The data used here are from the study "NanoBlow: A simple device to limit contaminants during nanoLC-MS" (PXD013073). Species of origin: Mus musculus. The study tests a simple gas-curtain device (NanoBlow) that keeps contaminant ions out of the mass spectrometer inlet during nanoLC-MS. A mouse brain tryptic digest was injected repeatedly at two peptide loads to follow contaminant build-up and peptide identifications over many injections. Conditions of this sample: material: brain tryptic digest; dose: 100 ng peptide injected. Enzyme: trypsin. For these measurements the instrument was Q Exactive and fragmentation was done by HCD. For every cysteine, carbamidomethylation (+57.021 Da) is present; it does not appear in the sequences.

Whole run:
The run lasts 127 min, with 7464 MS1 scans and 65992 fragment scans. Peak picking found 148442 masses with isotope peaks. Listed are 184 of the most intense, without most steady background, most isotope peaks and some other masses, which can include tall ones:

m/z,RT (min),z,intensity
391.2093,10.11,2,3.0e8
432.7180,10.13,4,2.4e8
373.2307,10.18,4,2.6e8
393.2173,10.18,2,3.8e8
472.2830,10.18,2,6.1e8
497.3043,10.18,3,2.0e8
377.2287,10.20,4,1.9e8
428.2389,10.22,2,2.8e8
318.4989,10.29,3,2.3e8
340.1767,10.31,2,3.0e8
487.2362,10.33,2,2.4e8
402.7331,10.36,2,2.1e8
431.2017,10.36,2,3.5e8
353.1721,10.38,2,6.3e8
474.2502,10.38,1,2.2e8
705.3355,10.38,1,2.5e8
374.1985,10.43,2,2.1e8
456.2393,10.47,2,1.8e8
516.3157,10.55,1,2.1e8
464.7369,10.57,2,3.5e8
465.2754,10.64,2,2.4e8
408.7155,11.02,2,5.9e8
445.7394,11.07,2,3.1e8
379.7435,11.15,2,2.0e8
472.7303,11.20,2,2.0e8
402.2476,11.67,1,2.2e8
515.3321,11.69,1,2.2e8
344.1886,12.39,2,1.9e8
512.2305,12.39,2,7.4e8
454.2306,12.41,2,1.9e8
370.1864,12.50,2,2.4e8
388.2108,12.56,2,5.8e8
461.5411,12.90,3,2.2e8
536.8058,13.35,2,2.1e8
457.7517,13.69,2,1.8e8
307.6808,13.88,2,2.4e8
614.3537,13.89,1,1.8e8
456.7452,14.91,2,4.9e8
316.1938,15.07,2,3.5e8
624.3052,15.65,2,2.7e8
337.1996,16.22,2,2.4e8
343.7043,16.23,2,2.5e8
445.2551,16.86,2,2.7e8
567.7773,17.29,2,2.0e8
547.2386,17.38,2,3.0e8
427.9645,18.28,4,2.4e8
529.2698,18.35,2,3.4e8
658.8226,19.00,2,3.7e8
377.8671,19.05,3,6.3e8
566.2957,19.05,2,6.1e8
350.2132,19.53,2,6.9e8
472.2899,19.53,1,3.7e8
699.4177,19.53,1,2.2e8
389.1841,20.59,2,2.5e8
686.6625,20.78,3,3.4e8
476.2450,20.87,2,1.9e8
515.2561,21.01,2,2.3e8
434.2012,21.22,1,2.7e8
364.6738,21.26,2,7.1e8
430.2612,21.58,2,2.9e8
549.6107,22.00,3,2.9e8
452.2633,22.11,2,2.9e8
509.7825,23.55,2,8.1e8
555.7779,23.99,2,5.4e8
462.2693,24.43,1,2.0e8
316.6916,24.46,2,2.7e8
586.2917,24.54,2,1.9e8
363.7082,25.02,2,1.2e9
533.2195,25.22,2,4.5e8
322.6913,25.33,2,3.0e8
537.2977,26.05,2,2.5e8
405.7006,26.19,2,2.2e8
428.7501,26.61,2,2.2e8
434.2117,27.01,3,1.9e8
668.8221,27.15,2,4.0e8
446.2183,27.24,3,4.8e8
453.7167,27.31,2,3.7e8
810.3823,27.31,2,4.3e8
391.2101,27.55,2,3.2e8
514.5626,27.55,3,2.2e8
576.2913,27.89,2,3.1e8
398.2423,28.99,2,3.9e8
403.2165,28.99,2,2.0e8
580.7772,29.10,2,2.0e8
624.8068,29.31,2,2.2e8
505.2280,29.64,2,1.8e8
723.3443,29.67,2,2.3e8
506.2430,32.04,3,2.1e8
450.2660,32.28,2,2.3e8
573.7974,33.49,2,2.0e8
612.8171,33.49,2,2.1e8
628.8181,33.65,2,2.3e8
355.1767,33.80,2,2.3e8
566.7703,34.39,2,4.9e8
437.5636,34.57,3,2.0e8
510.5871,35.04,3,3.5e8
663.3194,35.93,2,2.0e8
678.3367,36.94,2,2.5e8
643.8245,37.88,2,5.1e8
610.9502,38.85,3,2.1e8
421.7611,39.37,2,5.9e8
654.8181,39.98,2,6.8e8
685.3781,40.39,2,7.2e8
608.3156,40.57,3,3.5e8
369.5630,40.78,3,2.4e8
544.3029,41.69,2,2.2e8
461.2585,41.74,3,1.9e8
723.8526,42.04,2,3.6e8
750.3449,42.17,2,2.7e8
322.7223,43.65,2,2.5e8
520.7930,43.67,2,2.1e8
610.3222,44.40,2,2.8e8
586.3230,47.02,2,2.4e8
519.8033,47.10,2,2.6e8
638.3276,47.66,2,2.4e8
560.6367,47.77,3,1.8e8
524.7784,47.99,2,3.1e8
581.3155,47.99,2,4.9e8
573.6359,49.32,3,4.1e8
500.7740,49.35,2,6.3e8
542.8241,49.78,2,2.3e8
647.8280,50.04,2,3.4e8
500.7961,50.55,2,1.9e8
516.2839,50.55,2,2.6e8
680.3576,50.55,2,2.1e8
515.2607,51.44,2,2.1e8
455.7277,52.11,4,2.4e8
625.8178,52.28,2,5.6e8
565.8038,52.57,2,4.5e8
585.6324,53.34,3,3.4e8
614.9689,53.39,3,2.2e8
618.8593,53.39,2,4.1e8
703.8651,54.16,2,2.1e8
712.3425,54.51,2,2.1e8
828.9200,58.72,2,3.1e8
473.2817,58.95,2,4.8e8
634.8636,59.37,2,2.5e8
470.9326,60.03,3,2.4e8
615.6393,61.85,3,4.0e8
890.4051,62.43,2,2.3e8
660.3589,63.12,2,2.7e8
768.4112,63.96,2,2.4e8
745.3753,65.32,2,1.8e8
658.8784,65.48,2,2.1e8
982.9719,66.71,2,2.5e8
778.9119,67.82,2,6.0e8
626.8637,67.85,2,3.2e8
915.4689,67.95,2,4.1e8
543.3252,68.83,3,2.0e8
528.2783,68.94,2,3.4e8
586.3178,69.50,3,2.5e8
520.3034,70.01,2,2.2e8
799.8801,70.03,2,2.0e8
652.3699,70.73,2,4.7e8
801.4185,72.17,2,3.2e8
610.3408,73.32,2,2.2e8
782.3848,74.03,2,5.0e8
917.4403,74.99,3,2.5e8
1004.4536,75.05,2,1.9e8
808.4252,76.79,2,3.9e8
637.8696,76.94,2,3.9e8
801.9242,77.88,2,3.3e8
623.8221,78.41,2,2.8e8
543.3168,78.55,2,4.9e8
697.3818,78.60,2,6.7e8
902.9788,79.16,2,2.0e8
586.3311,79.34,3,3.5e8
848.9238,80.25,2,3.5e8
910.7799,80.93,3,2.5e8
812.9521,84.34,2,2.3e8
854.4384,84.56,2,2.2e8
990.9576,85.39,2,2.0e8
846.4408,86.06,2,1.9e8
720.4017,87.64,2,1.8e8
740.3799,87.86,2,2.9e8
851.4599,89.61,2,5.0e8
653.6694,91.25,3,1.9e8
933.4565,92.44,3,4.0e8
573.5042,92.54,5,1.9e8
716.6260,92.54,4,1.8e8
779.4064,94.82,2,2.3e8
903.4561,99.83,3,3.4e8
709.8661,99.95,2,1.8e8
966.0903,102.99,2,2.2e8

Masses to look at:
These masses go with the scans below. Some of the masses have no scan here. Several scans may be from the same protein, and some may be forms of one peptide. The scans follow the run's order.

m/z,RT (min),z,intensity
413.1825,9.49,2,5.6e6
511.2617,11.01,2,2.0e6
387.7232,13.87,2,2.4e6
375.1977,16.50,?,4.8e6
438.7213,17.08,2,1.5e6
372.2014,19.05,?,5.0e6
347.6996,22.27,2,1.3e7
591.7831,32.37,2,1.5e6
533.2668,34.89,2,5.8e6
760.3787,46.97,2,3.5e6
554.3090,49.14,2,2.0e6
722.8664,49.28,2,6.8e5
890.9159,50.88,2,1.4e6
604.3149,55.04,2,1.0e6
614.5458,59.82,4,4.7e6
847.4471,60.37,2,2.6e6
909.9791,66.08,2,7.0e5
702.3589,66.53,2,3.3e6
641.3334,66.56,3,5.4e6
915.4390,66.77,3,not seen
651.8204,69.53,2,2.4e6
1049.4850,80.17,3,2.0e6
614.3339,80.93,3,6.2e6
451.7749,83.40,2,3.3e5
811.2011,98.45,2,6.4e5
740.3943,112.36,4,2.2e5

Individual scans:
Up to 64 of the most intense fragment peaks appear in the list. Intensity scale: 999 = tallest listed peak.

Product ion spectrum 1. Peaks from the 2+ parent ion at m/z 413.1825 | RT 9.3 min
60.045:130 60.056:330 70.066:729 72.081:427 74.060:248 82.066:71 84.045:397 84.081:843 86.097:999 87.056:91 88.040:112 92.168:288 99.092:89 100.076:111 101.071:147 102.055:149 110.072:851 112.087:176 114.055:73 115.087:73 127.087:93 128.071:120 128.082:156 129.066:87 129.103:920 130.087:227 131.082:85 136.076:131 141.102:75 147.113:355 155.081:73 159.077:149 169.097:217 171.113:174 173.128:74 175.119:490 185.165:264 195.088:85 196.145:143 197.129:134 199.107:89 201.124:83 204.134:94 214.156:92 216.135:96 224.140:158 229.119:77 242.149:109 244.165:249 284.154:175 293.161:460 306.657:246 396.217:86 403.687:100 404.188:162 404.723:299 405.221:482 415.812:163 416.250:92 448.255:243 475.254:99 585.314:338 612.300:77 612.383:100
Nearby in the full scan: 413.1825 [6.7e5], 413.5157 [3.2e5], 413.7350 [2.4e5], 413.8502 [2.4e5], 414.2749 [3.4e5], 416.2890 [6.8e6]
Matched peaks: none made
Peptide matches: no reliable match

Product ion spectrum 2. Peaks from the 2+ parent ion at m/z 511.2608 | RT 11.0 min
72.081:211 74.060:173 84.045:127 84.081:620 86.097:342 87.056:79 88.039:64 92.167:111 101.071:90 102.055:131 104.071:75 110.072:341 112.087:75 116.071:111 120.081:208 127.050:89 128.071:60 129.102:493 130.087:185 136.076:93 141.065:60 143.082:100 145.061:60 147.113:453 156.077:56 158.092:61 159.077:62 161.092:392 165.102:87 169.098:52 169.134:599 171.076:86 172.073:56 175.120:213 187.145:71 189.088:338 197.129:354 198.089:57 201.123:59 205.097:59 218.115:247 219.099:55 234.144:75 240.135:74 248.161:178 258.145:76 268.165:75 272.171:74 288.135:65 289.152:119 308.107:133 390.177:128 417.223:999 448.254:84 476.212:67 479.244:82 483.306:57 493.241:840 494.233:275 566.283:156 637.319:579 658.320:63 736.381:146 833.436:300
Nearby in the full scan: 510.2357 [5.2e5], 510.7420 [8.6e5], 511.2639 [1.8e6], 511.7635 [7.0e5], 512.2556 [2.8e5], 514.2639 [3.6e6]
Matched peaks:
m/z 147.113: y1+
m/z 234.144: y2+
m/z 479.244: y5+
m/z 566.283: y6+
m/z 637.319: y7+
m/z 736.381: y8+
m/z 833.436: y9+
m/z 417.223: y9++
m/z 189.088: b2+
m/z 129.102: y1-H2O+
m/z 130.087: y1-NH3+
m/z 171.076: b2-H2O+
m/z 74.060: a1+
m/z 161.092: a2+
m/z 258.145: a3+
m/z 268.165: int. PVA
m/z 72.081: V immonium
m/z 84.081: K-NH3 immonium
Peptide matches:
1) TSPVASGSTSK, 99%
Protein: Centrosomal protein of 170 kDa (Cep170, Q6A065)

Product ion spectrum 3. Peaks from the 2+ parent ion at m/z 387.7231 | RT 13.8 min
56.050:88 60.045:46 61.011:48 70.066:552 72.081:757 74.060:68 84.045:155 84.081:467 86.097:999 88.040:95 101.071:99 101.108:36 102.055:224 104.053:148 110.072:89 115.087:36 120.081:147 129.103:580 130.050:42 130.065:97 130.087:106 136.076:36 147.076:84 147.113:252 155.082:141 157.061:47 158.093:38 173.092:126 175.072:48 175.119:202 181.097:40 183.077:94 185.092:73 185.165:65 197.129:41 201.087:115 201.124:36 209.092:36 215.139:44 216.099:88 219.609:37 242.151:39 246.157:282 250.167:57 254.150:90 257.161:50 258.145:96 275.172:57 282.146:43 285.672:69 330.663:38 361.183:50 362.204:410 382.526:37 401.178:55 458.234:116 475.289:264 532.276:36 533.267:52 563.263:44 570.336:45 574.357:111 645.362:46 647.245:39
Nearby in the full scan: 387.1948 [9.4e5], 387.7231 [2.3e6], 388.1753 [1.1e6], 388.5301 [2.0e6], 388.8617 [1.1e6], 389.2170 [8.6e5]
Matched peaks:
m/z 147.113: y1+
m/z 275.172: y2+
m/z 362.204: y3+
m/z 475.289: y4+
m/z 574.357: y5+
m/z 201.087: b2+
m/z 129.103: y1-H2O+
m/z 130.087: y1-NH3+
m/z 257.161: y2-H2O+
m/z 258.145: y2-NH3+
m/z 183.077: b2-H2O+
m/z 282.146: b3-H2O+
m/z 102.055: a1+
m/z 173.092: a2+
m/z 201.124: int. IS
m/z 216.099: int. SQ
m/z 60.045: S immonium
m/z 72.081: V immonium
m/z 84.045: E-H2O immonium
m/z 84.081: K-NH3 immonium
m/z 86.097: L/I immonium
m/z 101.071: Q immonium
m/z 101.108: K immonium
Peptide matches:
1) EAVISQK, 65%
2) EAVLSQK, 30%
These differ only by I and L, which have the same mass.
Protein: cGMP-dependent 3',5'-cyclic phosphodiesterase (Pde2a, Q922S4) (or a close relative)

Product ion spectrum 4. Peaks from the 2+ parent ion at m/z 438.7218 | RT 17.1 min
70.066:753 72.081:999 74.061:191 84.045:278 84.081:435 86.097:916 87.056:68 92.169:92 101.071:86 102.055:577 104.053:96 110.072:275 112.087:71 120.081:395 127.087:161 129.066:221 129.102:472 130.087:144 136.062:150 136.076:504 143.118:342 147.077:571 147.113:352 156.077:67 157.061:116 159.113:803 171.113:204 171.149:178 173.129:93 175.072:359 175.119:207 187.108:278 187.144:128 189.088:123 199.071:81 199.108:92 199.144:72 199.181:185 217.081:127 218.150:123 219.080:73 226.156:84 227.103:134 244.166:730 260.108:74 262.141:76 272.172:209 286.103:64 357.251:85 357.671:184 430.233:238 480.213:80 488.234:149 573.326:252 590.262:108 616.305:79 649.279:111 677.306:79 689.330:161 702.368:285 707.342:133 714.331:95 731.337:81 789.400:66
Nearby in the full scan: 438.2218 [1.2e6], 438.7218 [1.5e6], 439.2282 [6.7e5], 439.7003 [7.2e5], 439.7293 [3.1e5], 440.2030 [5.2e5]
Matched peaks:
m/z 147.113: y1+
m/z 244.166: y2+
m/z 357.251: y3+
m/z 573.326: y5+
m/z 702.368: y6+
m/z 789.400: y7+
m/z 175.072: b2+
m/z 129.102: y1-H2O+
m/z 130.087: y1-NH3+
m/z 226.156: y2-H2O+
m/z 157.061: b2-H2O+
m/z 286.103: b3-H2O+
m/z 147.077: a2+
m/z 70.066: P immonium
m/z 84.045: E-H2O immonium
m/z 84.081: K-NH3 immonium
m/z 86.097: L/I immonium
m/z 102.055: E immonium
Peptide matches:
1) SSESELPK, 99%
Protein: Centrosomal protein of 170 kDa (Cep170, Q6A065)

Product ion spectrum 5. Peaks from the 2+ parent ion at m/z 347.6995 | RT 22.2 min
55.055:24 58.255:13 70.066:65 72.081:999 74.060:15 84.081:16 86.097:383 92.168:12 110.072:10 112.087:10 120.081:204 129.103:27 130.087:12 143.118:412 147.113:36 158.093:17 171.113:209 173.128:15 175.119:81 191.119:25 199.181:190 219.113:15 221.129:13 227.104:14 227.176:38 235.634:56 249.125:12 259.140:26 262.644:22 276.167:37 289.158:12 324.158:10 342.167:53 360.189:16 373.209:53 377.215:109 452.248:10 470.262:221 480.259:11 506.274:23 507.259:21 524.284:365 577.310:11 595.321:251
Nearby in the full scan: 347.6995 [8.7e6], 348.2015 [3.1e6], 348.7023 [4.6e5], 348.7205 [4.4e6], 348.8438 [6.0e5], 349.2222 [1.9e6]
Matched peaks: none made
Peptide matches: no peptide assigned

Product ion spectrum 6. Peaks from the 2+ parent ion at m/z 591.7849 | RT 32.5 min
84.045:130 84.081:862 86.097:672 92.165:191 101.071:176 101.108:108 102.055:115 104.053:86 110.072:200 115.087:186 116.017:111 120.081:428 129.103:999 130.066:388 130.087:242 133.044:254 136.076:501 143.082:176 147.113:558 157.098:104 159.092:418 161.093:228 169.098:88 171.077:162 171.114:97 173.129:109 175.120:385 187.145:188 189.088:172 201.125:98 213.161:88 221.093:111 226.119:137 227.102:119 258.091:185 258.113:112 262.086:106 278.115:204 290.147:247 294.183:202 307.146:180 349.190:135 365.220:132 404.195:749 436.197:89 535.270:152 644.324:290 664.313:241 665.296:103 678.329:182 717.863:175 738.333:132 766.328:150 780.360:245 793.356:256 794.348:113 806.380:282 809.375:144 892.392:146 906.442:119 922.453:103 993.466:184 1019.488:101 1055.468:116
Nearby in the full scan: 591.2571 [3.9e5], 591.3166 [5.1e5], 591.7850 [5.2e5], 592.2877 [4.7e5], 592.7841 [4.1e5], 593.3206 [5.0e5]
Matched peaks:
m/z 175.120: y1+
m/z 535.270: y4+
m/z 664.313: y5+
m/z 793.356: y6+
m/z 906.442: y7+
m/z 993.466: y8+
m/z 189.088: b2+
m/z 171.077: b2-H2O+
m/z 258.113: b3-H2O+
m/z 161.093: a2+
m/z 84.045: E-H2O immonium
m/z 86.097: L/I immonium
m/z 101.071: Q immonium
m/z 102.055: E immonium
m/z 104.053: M immonium
Peptide matches:
1) TSSLEEMTQR with an M+1 precursor, 90%

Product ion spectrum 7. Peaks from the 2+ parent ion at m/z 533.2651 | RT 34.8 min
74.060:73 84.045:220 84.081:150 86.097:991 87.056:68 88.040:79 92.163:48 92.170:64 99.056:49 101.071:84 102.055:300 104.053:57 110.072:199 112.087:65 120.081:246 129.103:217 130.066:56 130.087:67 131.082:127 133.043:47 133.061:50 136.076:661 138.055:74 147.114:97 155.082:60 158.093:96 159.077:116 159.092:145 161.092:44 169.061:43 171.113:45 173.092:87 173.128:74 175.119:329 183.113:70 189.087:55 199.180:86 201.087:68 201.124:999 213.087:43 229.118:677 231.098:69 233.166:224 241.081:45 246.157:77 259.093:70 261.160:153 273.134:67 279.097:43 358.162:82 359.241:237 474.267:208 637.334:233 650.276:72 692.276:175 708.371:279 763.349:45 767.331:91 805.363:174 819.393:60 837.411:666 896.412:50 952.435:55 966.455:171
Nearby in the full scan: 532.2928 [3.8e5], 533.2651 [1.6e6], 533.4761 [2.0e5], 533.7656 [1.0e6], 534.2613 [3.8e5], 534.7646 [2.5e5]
Matched peaks:
m/z 175.119: y1+
m/z 246.157: y2+
m/z 359.241: y3+
m/z 474.267: y4+
m/z 637.334: y5+
m/z 708.371: y6+
m/z 837.411: y7+
m/z 966.455: y8+
m/z 229.118: b2+
m/z 358.162: b3+
m/z 158.093: y1-NH3+
m/z 201.124: a2+
m/z 173.092: int. EA-CO
m/z 201.087: int. EA
m/z 231.098: int. EE-CO
m/z 241.081: int. EE-H2O
m/z 259.093: int. EE
m/z 279.097: int. YD
m/z 84.045: E-H2O immonium
m/z 86.097: L/I immonium
m/z 88.040: D immonium
m/z 102.055: E immonium
m/z 112.087: R-NH3 immonium
m/z 136.076: Y immonium
Peptide matches:
1) VEEAYDLAR, 99%
Protein: Proteasome subunit beta type-5 (Psmb5, O55234)

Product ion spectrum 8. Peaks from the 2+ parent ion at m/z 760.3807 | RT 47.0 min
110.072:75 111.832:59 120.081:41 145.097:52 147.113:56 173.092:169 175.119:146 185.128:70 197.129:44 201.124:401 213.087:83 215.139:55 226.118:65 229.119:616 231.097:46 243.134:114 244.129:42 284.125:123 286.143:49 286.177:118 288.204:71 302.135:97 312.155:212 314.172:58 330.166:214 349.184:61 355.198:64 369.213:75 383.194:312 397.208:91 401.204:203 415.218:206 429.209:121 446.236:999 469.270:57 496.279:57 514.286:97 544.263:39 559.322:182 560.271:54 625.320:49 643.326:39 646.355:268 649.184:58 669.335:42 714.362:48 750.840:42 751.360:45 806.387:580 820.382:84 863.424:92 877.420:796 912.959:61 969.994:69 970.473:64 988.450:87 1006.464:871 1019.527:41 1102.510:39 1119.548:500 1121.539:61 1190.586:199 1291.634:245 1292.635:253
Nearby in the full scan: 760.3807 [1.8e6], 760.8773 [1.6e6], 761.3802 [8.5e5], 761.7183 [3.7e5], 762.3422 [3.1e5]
Matched peaks:
m/z 175.119: y1+
m/z 349.184: y3+
m/z 446.236: y4+
m/z 559.322: y5+
m/z 646.355: y6+
m/z 806.387: y7+
m/z 877.420: y8+
m/z 1006.464: y9+
m/z 1119.548: y10+
m/z 1190.586: y11+
m/z 1291.634: y12+
m/z 229.119: b2+
m/z 330.166: b3+
m/z 401.204: b4+
m/z 514.286: b5+
m/z 643.326: b6+
m/z 714.362: b7+
m/z 429.209: y4-NH3+
m/z 988.450: y9-H2O+
m/z 312.155: b3-H2O+
m/z 383.194: b4-H2O+
m/z 496.279: b5-H2O+
m/z 625.320: b6-H2O+
m/z 201.124: a2+
m/z 145.097: int. TA-CO
m/z 173.092: int. TA
m/z 185.128: int. AL
m/z 213.087: int. ET-H2O
m/z 215.139: int. LE-CO
m/z 231.097: int. ET
m/z 243.134: int. LE
m/z 284.125: int. ETA-H2O
m/z 286.177: int. TAL
m/z 302.135: int. ETA
m/z 314.172: int. ALE
m/z 415.218: int. ETAL
m/z 1292.635: y12+ isotope
Peptide matches:
1) VETALEACSLPSSR, 99%
Protein: 1-phosphatidylinositol 4,5-bisphosphate phosphodiesterase beta-1 (Plcb1, Q9Z1B3)

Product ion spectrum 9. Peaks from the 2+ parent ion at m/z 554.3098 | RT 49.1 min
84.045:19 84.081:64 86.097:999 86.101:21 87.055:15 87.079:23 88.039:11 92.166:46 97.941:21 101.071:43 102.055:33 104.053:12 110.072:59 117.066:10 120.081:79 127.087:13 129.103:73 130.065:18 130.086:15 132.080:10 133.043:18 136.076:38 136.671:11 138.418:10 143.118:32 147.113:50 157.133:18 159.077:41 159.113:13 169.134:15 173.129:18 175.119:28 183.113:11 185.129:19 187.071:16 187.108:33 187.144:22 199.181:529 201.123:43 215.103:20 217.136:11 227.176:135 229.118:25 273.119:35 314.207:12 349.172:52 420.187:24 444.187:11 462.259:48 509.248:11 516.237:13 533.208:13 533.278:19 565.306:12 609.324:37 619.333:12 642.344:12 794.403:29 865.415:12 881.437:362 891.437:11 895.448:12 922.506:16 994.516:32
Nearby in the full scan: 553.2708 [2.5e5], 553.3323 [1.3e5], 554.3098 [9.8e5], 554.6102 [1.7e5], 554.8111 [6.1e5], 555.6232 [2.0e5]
Matched peaks:
m/z 147.113: y1+
m/z 349.172: y3+
m/z 462.259: y4+
m/z 609.324: y5+
m/z 794.403: y7+
m/z 881.437: y8+
m/z 994.516: y9+
m/z 227.176: b2+
m/z 314.207: b3+
m/z 129.103: y1-H2O+
m/z 130.086: y1-NH3+
m/z 199.181: a2+
m/z 173.129: int. IS-CO
m/z 183.113: int. IS-H2O
m/z 201.123: int. IS
m/z 273.119: int. SGQ
m/z 420.187: int. SGQF
m/z 84.045: Q-NH3 immonium
m/z 84.081: K-NH3 immonium
m/z 86.097: L/I immonium
m/z 88.039: D immonium
m/z 101.071: Q immonium
m/z 120.081: F immonium
Peptide matches:
1) IISGQFLSDK, 99%
Protein: 1-phosphatidylinositol 4,5-bisphosphate phosphodiesterase beta-1 (Plcb1, Q9Z1B3)

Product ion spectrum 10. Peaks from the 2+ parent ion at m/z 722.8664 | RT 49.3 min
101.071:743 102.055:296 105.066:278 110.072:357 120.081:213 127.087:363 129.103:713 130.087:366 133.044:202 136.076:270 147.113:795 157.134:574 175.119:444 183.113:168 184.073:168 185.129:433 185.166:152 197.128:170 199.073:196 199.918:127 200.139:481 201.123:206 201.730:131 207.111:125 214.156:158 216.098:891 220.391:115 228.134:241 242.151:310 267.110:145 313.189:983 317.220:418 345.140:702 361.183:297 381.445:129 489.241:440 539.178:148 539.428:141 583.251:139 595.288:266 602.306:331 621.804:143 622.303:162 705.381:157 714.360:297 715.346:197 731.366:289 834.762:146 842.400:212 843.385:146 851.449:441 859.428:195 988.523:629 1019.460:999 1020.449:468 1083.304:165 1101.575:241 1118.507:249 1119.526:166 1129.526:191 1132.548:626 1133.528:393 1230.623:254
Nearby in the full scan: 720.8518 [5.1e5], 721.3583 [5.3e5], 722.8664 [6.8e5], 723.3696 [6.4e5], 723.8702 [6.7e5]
Matched peaks:
m/z 175.119: y1+
m/z 361.183: y3+
m/z 489.241: y4+
m/z 731.366: y6+
m/z 859.428: y7+
m/z 1019.460: y8+
m/z 1132.548: y9+
m/z 185.129: b2+
m/z 313.189: b3+
m/z 714.360: b6+
m/z 842.400: y7-NH3+
m/z 621.804: y10-H2O++
m/z 157.134: a2+
m/z 101.071: Q immonium
m/z 102.055: E immonium
m/z 133.044: C(cam) immonium
m/z 622.303: y10-H2O++ isotope
Peptide matches:
1) ALQICQEIQGER, 99%
Protein: Tetratricopeptide repeat protein 19, mitochondrial (Ttc19, Q8CC21)
Probable co-eluting peptide: SQELHELYEGLK [z=2] - y1+ 147.113, b2+ 216.098, y3+ 317.220, b3+ 345.140, b5+ 595.288, y7+ 851.449

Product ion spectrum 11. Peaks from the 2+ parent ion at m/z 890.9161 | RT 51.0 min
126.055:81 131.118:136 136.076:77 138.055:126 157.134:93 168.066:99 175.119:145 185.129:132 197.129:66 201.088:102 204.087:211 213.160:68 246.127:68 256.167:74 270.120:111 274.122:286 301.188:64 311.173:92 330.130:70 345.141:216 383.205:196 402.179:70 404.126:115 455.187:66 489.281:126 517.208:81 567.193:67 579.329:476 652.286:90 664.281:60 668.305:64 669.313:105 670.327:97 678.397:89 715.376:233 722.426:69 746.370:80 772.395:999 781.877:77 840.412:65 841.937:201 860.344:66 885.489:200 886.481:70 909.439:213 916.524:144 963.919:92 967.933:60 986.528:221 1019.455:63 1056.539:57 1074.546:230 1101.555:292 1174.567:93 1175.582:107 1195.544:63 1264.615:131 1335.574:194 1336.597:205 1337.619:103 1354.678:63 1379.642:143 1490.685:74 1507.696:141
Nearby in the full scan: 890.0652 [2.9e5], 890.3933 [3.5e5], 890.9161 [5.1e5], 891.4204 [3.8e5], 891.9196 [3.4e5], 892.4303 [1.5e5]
Matched peaks:
m/z 175.119: y1+
m/z 489.281: y5+
m/z 715.376: y7+
m/z 772.395: y8+
m/z 885.489: y9+
m/z 986.528: y10+
m/z 1101.555: y11+
m/z 1264.615: y12+
m/z 1379.642: y13+
m/z 1507.696: y14+
m/z 274.122: b2+
m/z 402.179: b3+
m/z 517.208: b4+
m/z 1490.685: y14-NH3+
m/z 246.127: a2+
m/z 404.126: int. CQD
m/z 136.076: Y immonium
Peptide matches:
1) LCQDYDTIGPEGGSLR, 99%
Protein: Ankyrin-1 (Ank1, Q02357)

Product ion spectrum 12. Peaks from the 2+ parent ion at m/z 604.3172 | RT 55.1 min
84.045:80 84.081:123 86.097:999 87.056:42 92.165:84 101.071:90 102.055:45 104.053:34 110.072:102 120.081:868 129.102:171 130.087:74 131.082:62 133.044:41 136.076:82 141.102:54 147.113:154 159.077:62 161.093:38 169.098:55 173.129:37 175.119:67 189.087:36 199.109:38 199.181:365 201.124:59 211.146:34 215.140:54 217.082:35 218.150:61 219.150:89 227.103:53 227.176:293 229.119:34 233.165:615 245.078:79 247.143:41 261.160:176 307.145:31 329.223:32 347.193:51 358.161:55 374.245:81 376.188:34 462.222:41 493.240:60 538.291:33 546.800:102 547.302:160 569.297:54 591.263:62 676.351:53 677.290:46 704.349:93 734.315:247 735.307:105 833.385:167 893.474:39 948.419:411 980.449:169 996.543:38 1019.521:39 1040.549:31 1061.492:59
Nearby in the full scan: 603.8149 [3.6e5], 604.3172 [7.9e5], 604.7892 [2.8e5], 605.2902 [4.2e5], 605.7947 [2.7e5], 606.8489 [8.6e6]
Matched peaks:
m/z 147.113: y1+
m/z 547.302: y5+
m/z 676.351: y6+
m/z 833.385: b7+
m/z 948.419: b8+
m/z 1061.492: b9+
m/z 129.102: y1-H2O+
m/z 130.087: y1-NH3+
m/z 358.161: b3-H2O+
m/z 84.045: E-H2O immonium
m/z 84.081: K-NH3 immonium
m/z 86.097: L/I immonium
m/z 102.055: E immonium
m/z 133.044: C(cam) immonium
Peptide matches:
1) KCSRETADLK, 40%
Protein: Centrosomal protein of 135 kDa (Cep135, Q6P5D4), if the peptide is right

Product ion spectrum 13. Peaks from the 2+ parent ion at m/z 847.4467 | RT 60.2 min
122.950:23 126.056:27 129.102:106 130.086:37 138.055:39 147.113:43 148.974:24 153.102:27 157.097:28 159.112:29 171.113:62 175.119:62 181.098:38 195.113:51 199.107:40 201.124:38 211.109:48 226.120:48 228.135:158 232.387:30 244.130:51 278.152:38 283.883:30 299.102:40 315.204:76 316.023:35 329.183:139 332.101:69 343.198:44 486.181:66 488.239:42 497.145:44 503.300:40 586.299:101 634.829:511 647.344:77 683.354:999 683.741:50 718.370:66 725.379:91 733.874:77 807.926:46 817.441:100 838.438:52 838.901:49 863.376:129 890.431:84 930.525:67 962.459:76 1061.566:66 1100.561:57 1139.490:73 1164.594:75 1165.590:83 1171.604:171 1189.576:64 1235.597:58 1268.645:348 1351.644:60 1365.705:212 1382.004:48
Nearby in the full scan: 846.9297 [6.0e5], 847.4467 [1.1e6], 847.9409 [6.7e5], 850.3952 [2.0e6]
Matched peaks:
m/z 175.119: y1+
m/z 503.300: y5+
m/z 890.431: y8+
m/z 1171.604: y11+
m/z 586.299: y11++
m/z 1268.645: y12+
m/z 634.829: y12++
m/z 1365.705: y13+
m/z 683.354: y13++
m/z 733.874: y14++
m/z 228.135: b2+
m/z 329.183: b3+
m/z 211.109: b2-NH3+
m/z 838.438: precursor-H2O++
m/z 171.113: int. GL
m/z 181.098: int. TP-H2O
m/z 195.113: int. PP
m/z 199.107: int. TP
Peptide matches:
1) LNTPPPLAEEEGLASR, 90%
Protein: Ankyrin-1 (Ank1, Q02357)

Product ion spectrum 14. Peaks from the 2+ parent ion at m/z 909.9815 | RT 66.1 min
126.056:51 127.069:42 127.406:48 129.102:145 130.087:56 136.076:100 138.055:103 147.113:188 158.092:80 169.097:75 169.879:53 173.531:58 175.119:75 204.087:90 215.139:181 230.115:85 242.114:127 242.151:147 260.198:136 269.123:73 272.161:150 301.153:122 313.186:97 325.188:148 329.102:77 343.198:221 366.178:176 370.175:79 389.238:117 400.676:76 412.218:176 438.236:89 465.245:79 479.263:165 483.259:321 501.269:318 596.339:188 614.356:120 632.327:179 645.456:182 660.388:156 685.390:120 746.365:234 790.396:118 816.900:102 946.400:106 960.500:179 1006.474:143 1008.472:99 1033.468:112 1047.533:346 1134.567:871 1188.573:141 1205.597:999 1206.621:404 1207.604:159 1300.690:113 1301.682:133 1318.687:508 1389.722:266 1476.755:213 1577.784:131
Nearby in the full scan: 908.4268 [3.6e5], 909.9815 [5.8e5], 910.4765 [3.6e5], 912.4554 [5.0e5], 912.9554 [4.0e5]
Matched peaks:
m/z 147.113: y1+
m/z 260.198: y2+
m/z 389.238: y3+
m/z 632.327: y5+
m/z 746.365: y6+
m/z 1047.533: y9+
m/z 1134.567: y10+
m/z 1205.597: y11+
m/z 1318.687: y12+
m/z 1389.722: y13+
m/z 1476.755: y14+
m/z 242.151: b3+
m/z 343.198: b4+
m/z 501.269: b6+
m/z 614.356: b7+
m/z 685.390: b8+
m/z 960.500: b11+
m/z 1301.682: b14+
m/z 129.102: y1-H2O+
m/z 130.087: y1-NH3+
m/z 1188.573: y11-NH3+
m/z 325.188: b4-H2O+
m/z 412.218: b5-H2O+
m/z 483.259: b6-H2O+
m/z 596.339: b7-H2O+
m/z 215.139: int. IT
m/z 272.161: int. GIT
Peptide matches:
1) AGITSALASSTLNNEELK, 99%
Protein: Protein unc-13 homolog A (Unc13a, Q4KUS2)

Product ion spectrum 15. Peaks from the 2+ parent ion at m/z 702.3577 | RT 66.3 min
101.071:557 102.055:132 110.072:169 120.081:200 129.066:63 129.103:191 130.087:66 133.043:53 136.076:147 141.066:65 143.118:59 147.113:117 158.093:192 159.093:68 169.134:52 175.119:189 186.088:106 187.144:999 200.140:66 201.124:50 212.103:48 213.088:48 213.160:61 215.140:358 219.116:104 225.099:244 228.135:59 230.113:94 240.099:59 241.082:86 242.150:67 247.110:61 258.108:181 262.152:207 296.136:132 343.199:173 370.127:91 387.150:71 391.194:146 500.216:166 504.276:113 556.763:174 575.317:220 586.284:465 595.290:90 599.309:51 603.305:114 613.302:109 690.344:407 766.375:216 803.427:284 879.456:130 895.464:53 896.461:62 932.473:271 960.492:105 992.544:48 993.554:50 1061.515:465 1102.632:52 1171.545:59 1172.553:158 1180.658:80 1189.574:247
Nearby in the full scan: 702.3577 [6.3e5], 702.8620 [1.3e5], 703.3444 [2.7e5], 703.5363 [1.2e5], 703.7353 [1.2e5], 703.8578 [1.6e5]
Matched peaks:
m/z 175.119: y1+
m/z 262.152: y2+
m/z 391.194: y3+
m/z 504.276: y4+
m/z 575.317: y5+
m/z 690.344: y6+
m/z 803.427: y7+
m/z 932.473: y8+
m/z 1061.515: y9+
m/z 1189.574: y10+
m/z 595.290: y10++
m/z 215.140: b2+
m/z 343.199: b3+
m/z 158.093: y1-NH3+
m/z 1172.553: y10-NH3+
m/z 586.284: y10-H2O++
m/z 187.144: a2+
m/z 230.113: int. QE-CO
m/z 240.099: int. QE-H2O
m/z 242.150: int. LQ
m/z 258.108: int. QE
m/z 387.150: int. QEE
m/z 101.071: Q immonium
m/z 102.055: E immonium
Peptide matches:
1) TLQEEIDALESR, 99%
Protein: Prefoldin subunit 4 (Pfdn4, Q3UWL8)

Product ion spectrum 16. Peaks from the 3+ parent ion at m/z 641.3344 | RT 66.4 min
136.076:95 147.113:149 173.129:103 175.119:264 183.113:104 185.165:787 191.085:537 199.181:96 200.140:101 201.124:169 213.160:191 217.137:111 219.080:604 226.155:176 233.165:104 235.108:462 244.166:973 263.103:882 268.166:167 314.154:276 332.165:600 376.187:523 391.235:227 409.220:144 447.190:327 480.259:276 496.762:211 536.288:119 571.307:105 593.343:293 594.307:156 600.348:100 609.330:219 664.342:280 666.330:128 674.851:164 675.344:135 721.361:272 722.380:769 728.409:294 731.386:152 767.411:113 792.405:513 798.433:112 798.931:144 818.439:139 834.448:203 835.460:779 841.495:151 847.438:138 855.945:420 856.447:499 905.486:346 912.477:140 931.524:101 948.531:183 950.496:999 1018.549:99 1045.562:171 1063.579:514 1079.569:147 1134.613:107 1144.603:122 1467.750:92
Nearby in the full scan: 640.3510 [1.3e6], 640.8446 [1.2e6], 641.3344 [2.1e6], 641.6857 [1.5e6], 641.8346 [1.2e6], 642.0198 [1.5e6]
Matched peaks:
m/z 147.113: y1+
m/z 847.438: y14++
m/z 376.187: b3+
m/z 731.386: b6+
m/z 201.124: a2+
Peptide matches:
1) IDFLLEVCSRSINVEK, 55%
2) GSPEVPPGGAKDGKGVEDPK with an M+1 precursor, 5%
More than one sequence is compatible with the scan.
Protein: Integrator complex subunit 8 (Ints8, Q80V86), if the peptide is right
Probable co-eluting peptide: VIDKDGIHNLENIAFPK [z=3] - b2+ 213.160, y2+ 244.166, y3+ 391.235, b5+ 571.307, y7+ 818.439, y8+ 931.524, y9+ 1045.562, y13+ 1467.750

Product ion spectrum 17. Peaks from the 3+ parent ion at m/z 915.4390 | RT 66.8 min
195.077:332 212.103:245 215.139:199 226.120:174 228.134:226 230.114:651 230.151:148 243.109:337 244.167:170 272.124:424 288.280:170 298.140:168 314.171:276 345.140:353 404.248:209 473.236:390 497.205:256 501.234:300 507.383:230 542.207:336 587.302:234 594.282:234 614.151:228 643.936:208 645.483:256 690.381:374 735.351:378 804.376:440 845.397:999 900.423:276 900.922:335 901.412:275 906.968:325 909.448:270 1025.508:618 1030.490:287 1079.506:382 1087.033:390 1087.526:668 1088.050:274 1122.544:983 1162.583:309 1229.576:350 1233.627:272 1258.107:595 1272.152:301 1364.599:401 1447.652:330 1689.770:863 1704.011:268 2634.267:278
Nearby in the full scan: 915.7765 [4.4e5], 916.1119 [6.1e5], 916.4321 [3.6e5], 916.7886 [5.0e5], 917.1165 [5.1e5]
Matched peaks:
m/z 404.248: y3+
m/z 735.351: y6+
m/z 1364.599: y12+
m/z 1689.770: y15+
m/z 845.397: y15++
m/z 1030.490: y18++
m/z 1087.033: y19++
m/z 1122.544: y20++
m/z 1258.107: y23++
m/z 230.114: b2+
m/z 345.140: b3+
m/z 501.234: b5+
m/z 473.236: y8-H2O++
m/z 900.423: y16-H2O++
m/z 900.922: y16-NH3++
m/z 212.103: b2-H2O+
m/z 909.448: precursor-H2O+++
m/z 226.120: int. QP
m/z 228.134: int. GVA
m/z 272.124: int. DGV
m/z 314.171: int. ALE
m/z 1087.526: y19++ isotope
Peptide matches:
1) TQDGVALEIQPLN[+0.9840]SQEGLDSEDKEK, 80%
2) TQDGVALEIQPLNSQ[+0.9840]EGLDSEDKEK, 5%
The site of the modification is ambiguous.
Protein: Plasma membrane calcium-transporting ATPase 4 (Atp2b4, Q6Q477)

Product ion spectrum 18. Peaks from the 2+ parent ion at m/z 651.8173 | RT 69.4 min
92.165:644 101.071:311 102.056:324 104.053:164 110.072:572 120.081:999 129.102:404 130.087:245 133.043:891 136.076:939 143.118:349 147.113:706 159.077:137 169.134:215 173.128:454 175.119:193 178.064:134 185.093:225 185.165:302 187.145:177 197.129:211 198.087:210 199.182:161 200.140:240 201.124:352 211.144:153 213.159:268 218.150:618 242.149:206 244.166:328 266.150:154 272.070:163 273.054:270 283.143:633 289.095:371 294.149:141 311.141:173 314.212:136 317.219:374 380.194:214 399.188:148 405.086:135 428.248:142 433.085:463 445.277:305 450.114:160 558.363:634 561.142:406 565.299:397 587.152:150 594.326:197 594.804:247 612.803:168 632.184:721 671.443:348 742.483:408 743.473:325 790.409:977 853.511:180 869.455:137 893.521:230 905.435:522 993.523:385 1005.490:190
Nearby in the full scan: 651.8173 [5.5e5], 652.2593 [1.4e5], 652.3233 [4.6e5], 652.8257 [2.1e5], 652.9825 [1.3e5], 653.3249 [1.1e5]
Matched peaks:
m/z 147.113: y1+
m/z 218.150: y2+
m/z 317.219: y3+
m/z 445.277: y4+
m/z 558.363: y5+
m/z 671.443: y6+
m/z 742.483: y7+
m/z 853.511: y8+
m/z 450.114: b3+
m/z 561.142: b4+
m/z 632.184: b5+
m/z 129.102: y1-H2O+
m/z 130.087: y1-NH3+
m/z 200.140: y2-H2O+
m/z 201.124: y2-NH3+
m/z 428.248: y4-NH3+
m/z 272.070: b2-H2O+
m/z 133.043: a1+
m/z 101.071: Q immonium
m/z 102.056: E immonium
Peptide matches:
1) CECQ[-17.0265]ALLQVAK, 75%
Protein: cGMP-dependent 3',5'-cyclic phosphodiesterase (Pde2a, Q922S4), if the peptide is right

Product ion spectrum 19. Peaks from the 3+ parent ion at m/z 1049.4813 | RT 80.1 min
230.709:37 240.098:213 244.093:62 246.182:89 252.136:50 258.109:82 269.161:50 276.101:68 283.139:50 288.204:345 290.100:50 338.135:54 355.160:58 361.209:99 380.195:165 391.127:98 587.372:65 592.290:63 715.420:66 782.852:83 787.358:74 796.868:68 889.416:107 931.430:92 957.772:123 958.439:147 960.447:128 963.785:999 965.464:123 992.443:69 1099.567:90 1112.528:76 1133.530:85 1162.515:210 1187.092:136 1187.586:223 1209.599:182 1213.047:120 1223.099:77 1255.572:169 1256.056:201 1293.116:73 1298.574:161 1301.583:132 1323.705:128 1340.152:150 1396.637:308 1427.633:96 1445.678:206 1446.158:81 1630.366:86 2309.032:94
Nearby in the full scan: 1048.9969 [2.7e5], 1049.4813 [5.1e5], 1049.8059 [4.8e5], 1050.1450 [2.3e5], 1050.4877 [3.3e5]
Matched peaks:
m/z 288.204: y2+
m/z 965.464: y8+
m/z 1112.528: y9+
m/z 1298.574: y11+
m/z 1427.633: y12+
m/z 782.852: y13++
m/z 1162.515: y21++
m/z 1255.572: y23++
m/z 1396.637: y26++
m/z 931.430: y26+++
m/z 963.785: y27+++
m/z 258.109: b2+
m/z 355.160: b3+
m/z 240.098: b2-H2O+
m/z 338.135: b3-NH3+
m/z 252.136: int. PPG
m/z 283.139: int. PGQ
m/z 380.195: int. PPGQ
Peptide matches:
1) [+42.0106]-TNPPGQSVSANTVAESHEGEFGCTLMDLR, 90%
Protein: Plasma membrane calcium-transporting ATPase 4 (Atp2b4, Q6Q477)

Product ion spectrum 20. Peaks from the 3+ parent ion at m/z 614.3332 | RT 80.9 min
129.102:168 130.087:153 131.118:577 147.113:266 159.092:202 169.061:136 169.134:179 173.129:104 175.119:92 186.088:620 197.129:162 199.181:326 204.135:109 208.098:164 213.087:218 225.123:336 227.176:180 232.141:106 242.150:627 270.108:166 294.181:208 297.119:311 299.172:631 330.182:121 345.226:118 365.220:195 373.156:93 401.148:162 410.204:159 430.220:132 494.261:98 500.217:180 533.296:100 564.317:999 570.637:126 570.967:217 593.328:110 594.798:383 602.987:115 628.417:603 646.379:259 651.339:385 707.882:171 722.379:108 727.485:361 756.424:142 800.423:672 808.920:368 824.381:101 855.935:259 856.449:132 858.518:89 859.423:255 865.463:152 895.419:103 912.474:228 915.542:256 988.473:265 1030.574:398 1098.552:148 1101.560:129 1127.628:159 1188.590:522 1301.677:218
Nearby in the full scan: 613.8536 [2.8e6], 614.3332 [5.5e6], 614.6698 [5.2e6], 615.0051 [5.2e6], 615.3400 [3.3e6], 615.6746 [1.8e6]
Matched peaks:
m/z 147.113: y1+
m/z 294.181: y2+
m/z 365.220: y3+
m/z 494.261: y4+
m/z 593.328: y5+
m/z 722.379: y6+
m/z 859.423: y7+
m/z 430.220: y7++
m/z 988.473: y8+
m/z 1101.560: y9+
m/z 1188.590: y10+
m/z 594.798: y10++
m/z 1301.677: y11+
m/z 651.339: y11++
m/z 707.882: y12++
m/z 800.423: y14++
m/z 242.150: b2+
m/z 299.172: b3+
m/z 129.102: y1-H2O+
m/z 130.087: y1-NH3+
m/z 855.935: y15-NH3++
m/z 225.123: b2-NH3+
m/z 410.204: b4-NH3+
Peptide matches:
1) LQGQLLSIEHEVEAFK, 99%
Protein: Dynamin-3 (Dnm3, Q8BZ98)

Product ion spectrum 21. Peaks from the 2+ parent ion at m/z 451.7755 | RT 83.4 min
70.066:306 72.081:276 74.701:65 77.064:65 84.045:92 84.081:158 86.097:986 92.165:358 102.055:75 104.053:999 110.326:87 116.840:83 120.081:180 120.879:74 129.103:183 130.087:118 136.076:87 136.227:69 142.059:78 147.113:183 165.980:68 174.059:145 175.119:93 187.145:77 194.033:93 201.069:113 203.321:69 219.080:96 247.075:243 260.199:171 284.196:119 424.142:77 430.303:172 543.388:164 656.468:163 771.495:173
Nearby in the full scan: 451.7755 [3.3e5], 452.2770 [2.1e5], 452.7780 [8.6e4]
Matched peaks:
m/z 147.113: y1+
m/z 260.199: y2+
m/z 430.303: y4+
m/z 543.388: y5+
m/z 656.468: y6+
m/z 771.495: y7+
m/z 247.075: b2+
m/z 129.103: y1-H2O+
m/z 130.087: y1-NH3+
m/z 219.080: a2+
m/z 284.196: int. LIG
m/z 84.081: K-NH3 immonium
m/z 86.097: L/I immonium
m/z 104.053: M immonium
Peptide matches:
1) MDLIGLLK, 99%
Protein: 1-acyl-sn-glycerol-3-phosphate acyltransferase delta (Agpat4, Q8K4X7)

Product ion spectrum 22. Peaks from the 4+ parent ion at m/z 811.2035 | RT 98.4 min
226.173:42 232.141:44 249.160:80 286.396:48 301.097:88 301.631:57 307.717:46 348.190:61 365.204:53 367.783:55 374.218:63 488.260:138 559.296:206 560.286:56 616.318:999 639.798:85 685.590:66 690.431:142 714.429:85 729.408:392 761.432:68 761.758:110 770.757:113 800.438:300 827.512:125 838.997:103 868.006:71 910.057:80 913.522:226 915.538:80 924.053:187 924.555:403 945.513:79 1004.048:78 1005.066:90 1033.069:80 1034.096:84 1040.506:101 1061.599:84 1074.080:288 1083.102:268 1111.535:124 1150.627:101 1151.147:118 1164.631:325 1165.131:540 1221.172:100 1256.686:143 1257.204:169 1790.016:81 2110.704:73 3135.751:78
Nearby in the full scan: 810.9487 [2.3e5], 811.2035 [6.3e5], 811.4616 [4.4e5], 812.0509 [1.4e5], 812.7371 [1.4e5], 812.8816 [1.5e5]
Matched peaks:
m/z 374.218: y4+
m/z 488.260: y5+
m/z 559.296: y6+
m/z 616.318: y7+
m/z 729.408: y8+
m/z 365.204: y8++
m/z 800.438: y9+
m/z 913.522: y10+
m/z 714.429: b6+
m/z 827.512: b7+
m/z 924.555: b8+
m/z 690.431: b12++
m/z 838.997: b15++
m/z 924.053: b17++
m/z 1083.102: b20++
m/z 1164.631: b21++
m/z 1221.172: b22++
m/z 1256.686: b23++
m/z 915.538: b17-NH3++
m/z 1074.080: b20-H2O++
m/z 348.190: int. LSF
m/z 1165.131: b21++ isotope
Peptide matches:
1) RPLSFLLPTVVRPAEGLCGTYLALGANGAAR with an M+1 precursor, 99%
Protein: Glutathione hydrolase 7 (Ggt7, Q99JP7)

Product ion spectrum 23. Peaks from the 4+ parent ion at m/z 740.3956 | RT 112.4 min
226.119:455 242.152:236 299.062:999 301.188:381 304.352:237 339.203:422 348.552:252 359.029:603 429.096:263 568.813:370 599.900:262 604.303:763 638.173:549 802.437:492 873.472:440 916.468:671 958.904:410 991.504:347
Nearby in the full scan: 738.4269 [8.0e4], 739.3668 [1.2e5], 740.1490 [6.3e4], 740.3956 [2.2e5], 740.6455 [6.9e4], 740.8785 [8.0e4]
Matched peaks:
m/z 604.303: y7+
m/z 802.437: y9+
m/z 873.472: y10+
m/z 242.152: b2+
m/z 339.203: int. LPQ
Peptide matches:
1) LQDAFSALGQSCLLELPQIAVVGGQSAGK with an M+1 precursor, 55%
Protein: Dynamin-3 (Dnm3, Q8BZ98), if the peptide is right

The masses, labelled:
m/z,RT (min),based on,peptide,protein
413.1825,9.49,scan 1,unknown,-
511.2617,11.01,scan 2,TSPVASGSTSK,Cep170
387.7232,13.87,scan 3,EAVISQK (I or L uncertain),Pde2a (or a close relative)
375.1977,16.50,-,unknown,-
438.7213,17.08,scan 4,SSESELPK,Cep170
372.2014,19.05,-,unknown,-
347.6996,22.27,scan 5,unknown,-
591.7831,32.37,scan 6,TSSLEEMTQR with an M+1 precursor,-
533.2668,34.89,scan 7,VEEAYDLAR,Psmb5
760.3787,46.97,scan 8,VETALEACSLPSSR,Plcb1
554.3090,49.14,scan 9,IISGQFLSDK,Plcb1
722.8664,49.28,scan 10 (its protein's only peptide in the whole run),ALQICQEIQGER,Ttc19 (rests on one peptide)
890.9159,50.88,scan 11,LCQDYDTIGPEGGSLR,Ank1
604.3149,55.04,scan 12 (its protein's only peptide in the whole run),KCSRETADLK (only a guess),"Cep135, if the peptide is right (rests on one peptide)"
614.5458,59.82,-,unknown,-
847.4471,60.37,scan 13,LNTPPPLAEEEGLASR,Ank1
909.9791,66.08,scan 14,AGITSALASSTLNNEELK,Unc13a
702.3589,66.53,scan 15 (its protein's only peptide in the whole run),TLQEEIDALESR,Pfdn4 (rests on one peptide)
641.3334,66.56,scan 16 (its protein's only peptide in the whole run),IDFLLEVCSRSINVEK (uncertain),"Ints8, if the peptide is right (rests on one peptide)"
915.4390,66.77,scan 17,TQDGVALEIQPLN[+0.9840]SQEGLDSEDKEK (site uncertain),Atp2b4
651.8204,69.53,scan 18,CECQ[-17.0265]ALLQVAK (uncertain),"Pde2a, if the peptide is right"
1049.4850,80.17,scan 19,[+42.0106]-TNPPGQSVSANTVAESHEGEFGCTLMDLR,Atp2b4
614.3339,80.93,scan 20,LQGQLLSIEHEVEAFK,Dnm3
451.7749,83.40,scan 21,MDLIGLLK,Agpat4
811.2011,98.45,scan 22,RPLSFLLPTVVRPAEGLCGTYLALGANGAAR with an M+1 precursor,Ggt7
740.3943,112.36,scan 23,LQDAFSALGQSCLLELPQIAVVGGQSAGK with an M+1 precursor (uncertain),"Dnm3, if the peptide is right"

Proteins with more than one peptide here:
- Scans 2 and 4: 2 peptides of Centrosomal protein of 170 kDa (Cep170, Q6A065). These scans cover residues 125-132 and 1068-1078 of its 1588 residues.
- Scans 8 and 9: 2 peptides of 1-phosphatidylinositol 4,5-bisphosphate phosphodiesterase beta-1 (Plcb1, Q9Z1B3). These scans cover residues 185-198 and 682-691 of its 1216 residues.
- Scans 11 and 13: 2 peptides of Ankyrin-1 (Ank1, Q02357). These scans cover residues 955-970 and 1065-1080 of its 1862 residues.
- Scans 17 and 19: 2 peptides of Plasma membrane calcium-transporting ATPase 4 (Atp2b4, Q6Q477). These scans cover residues 2-30 and 316-340 of its 1205 residues.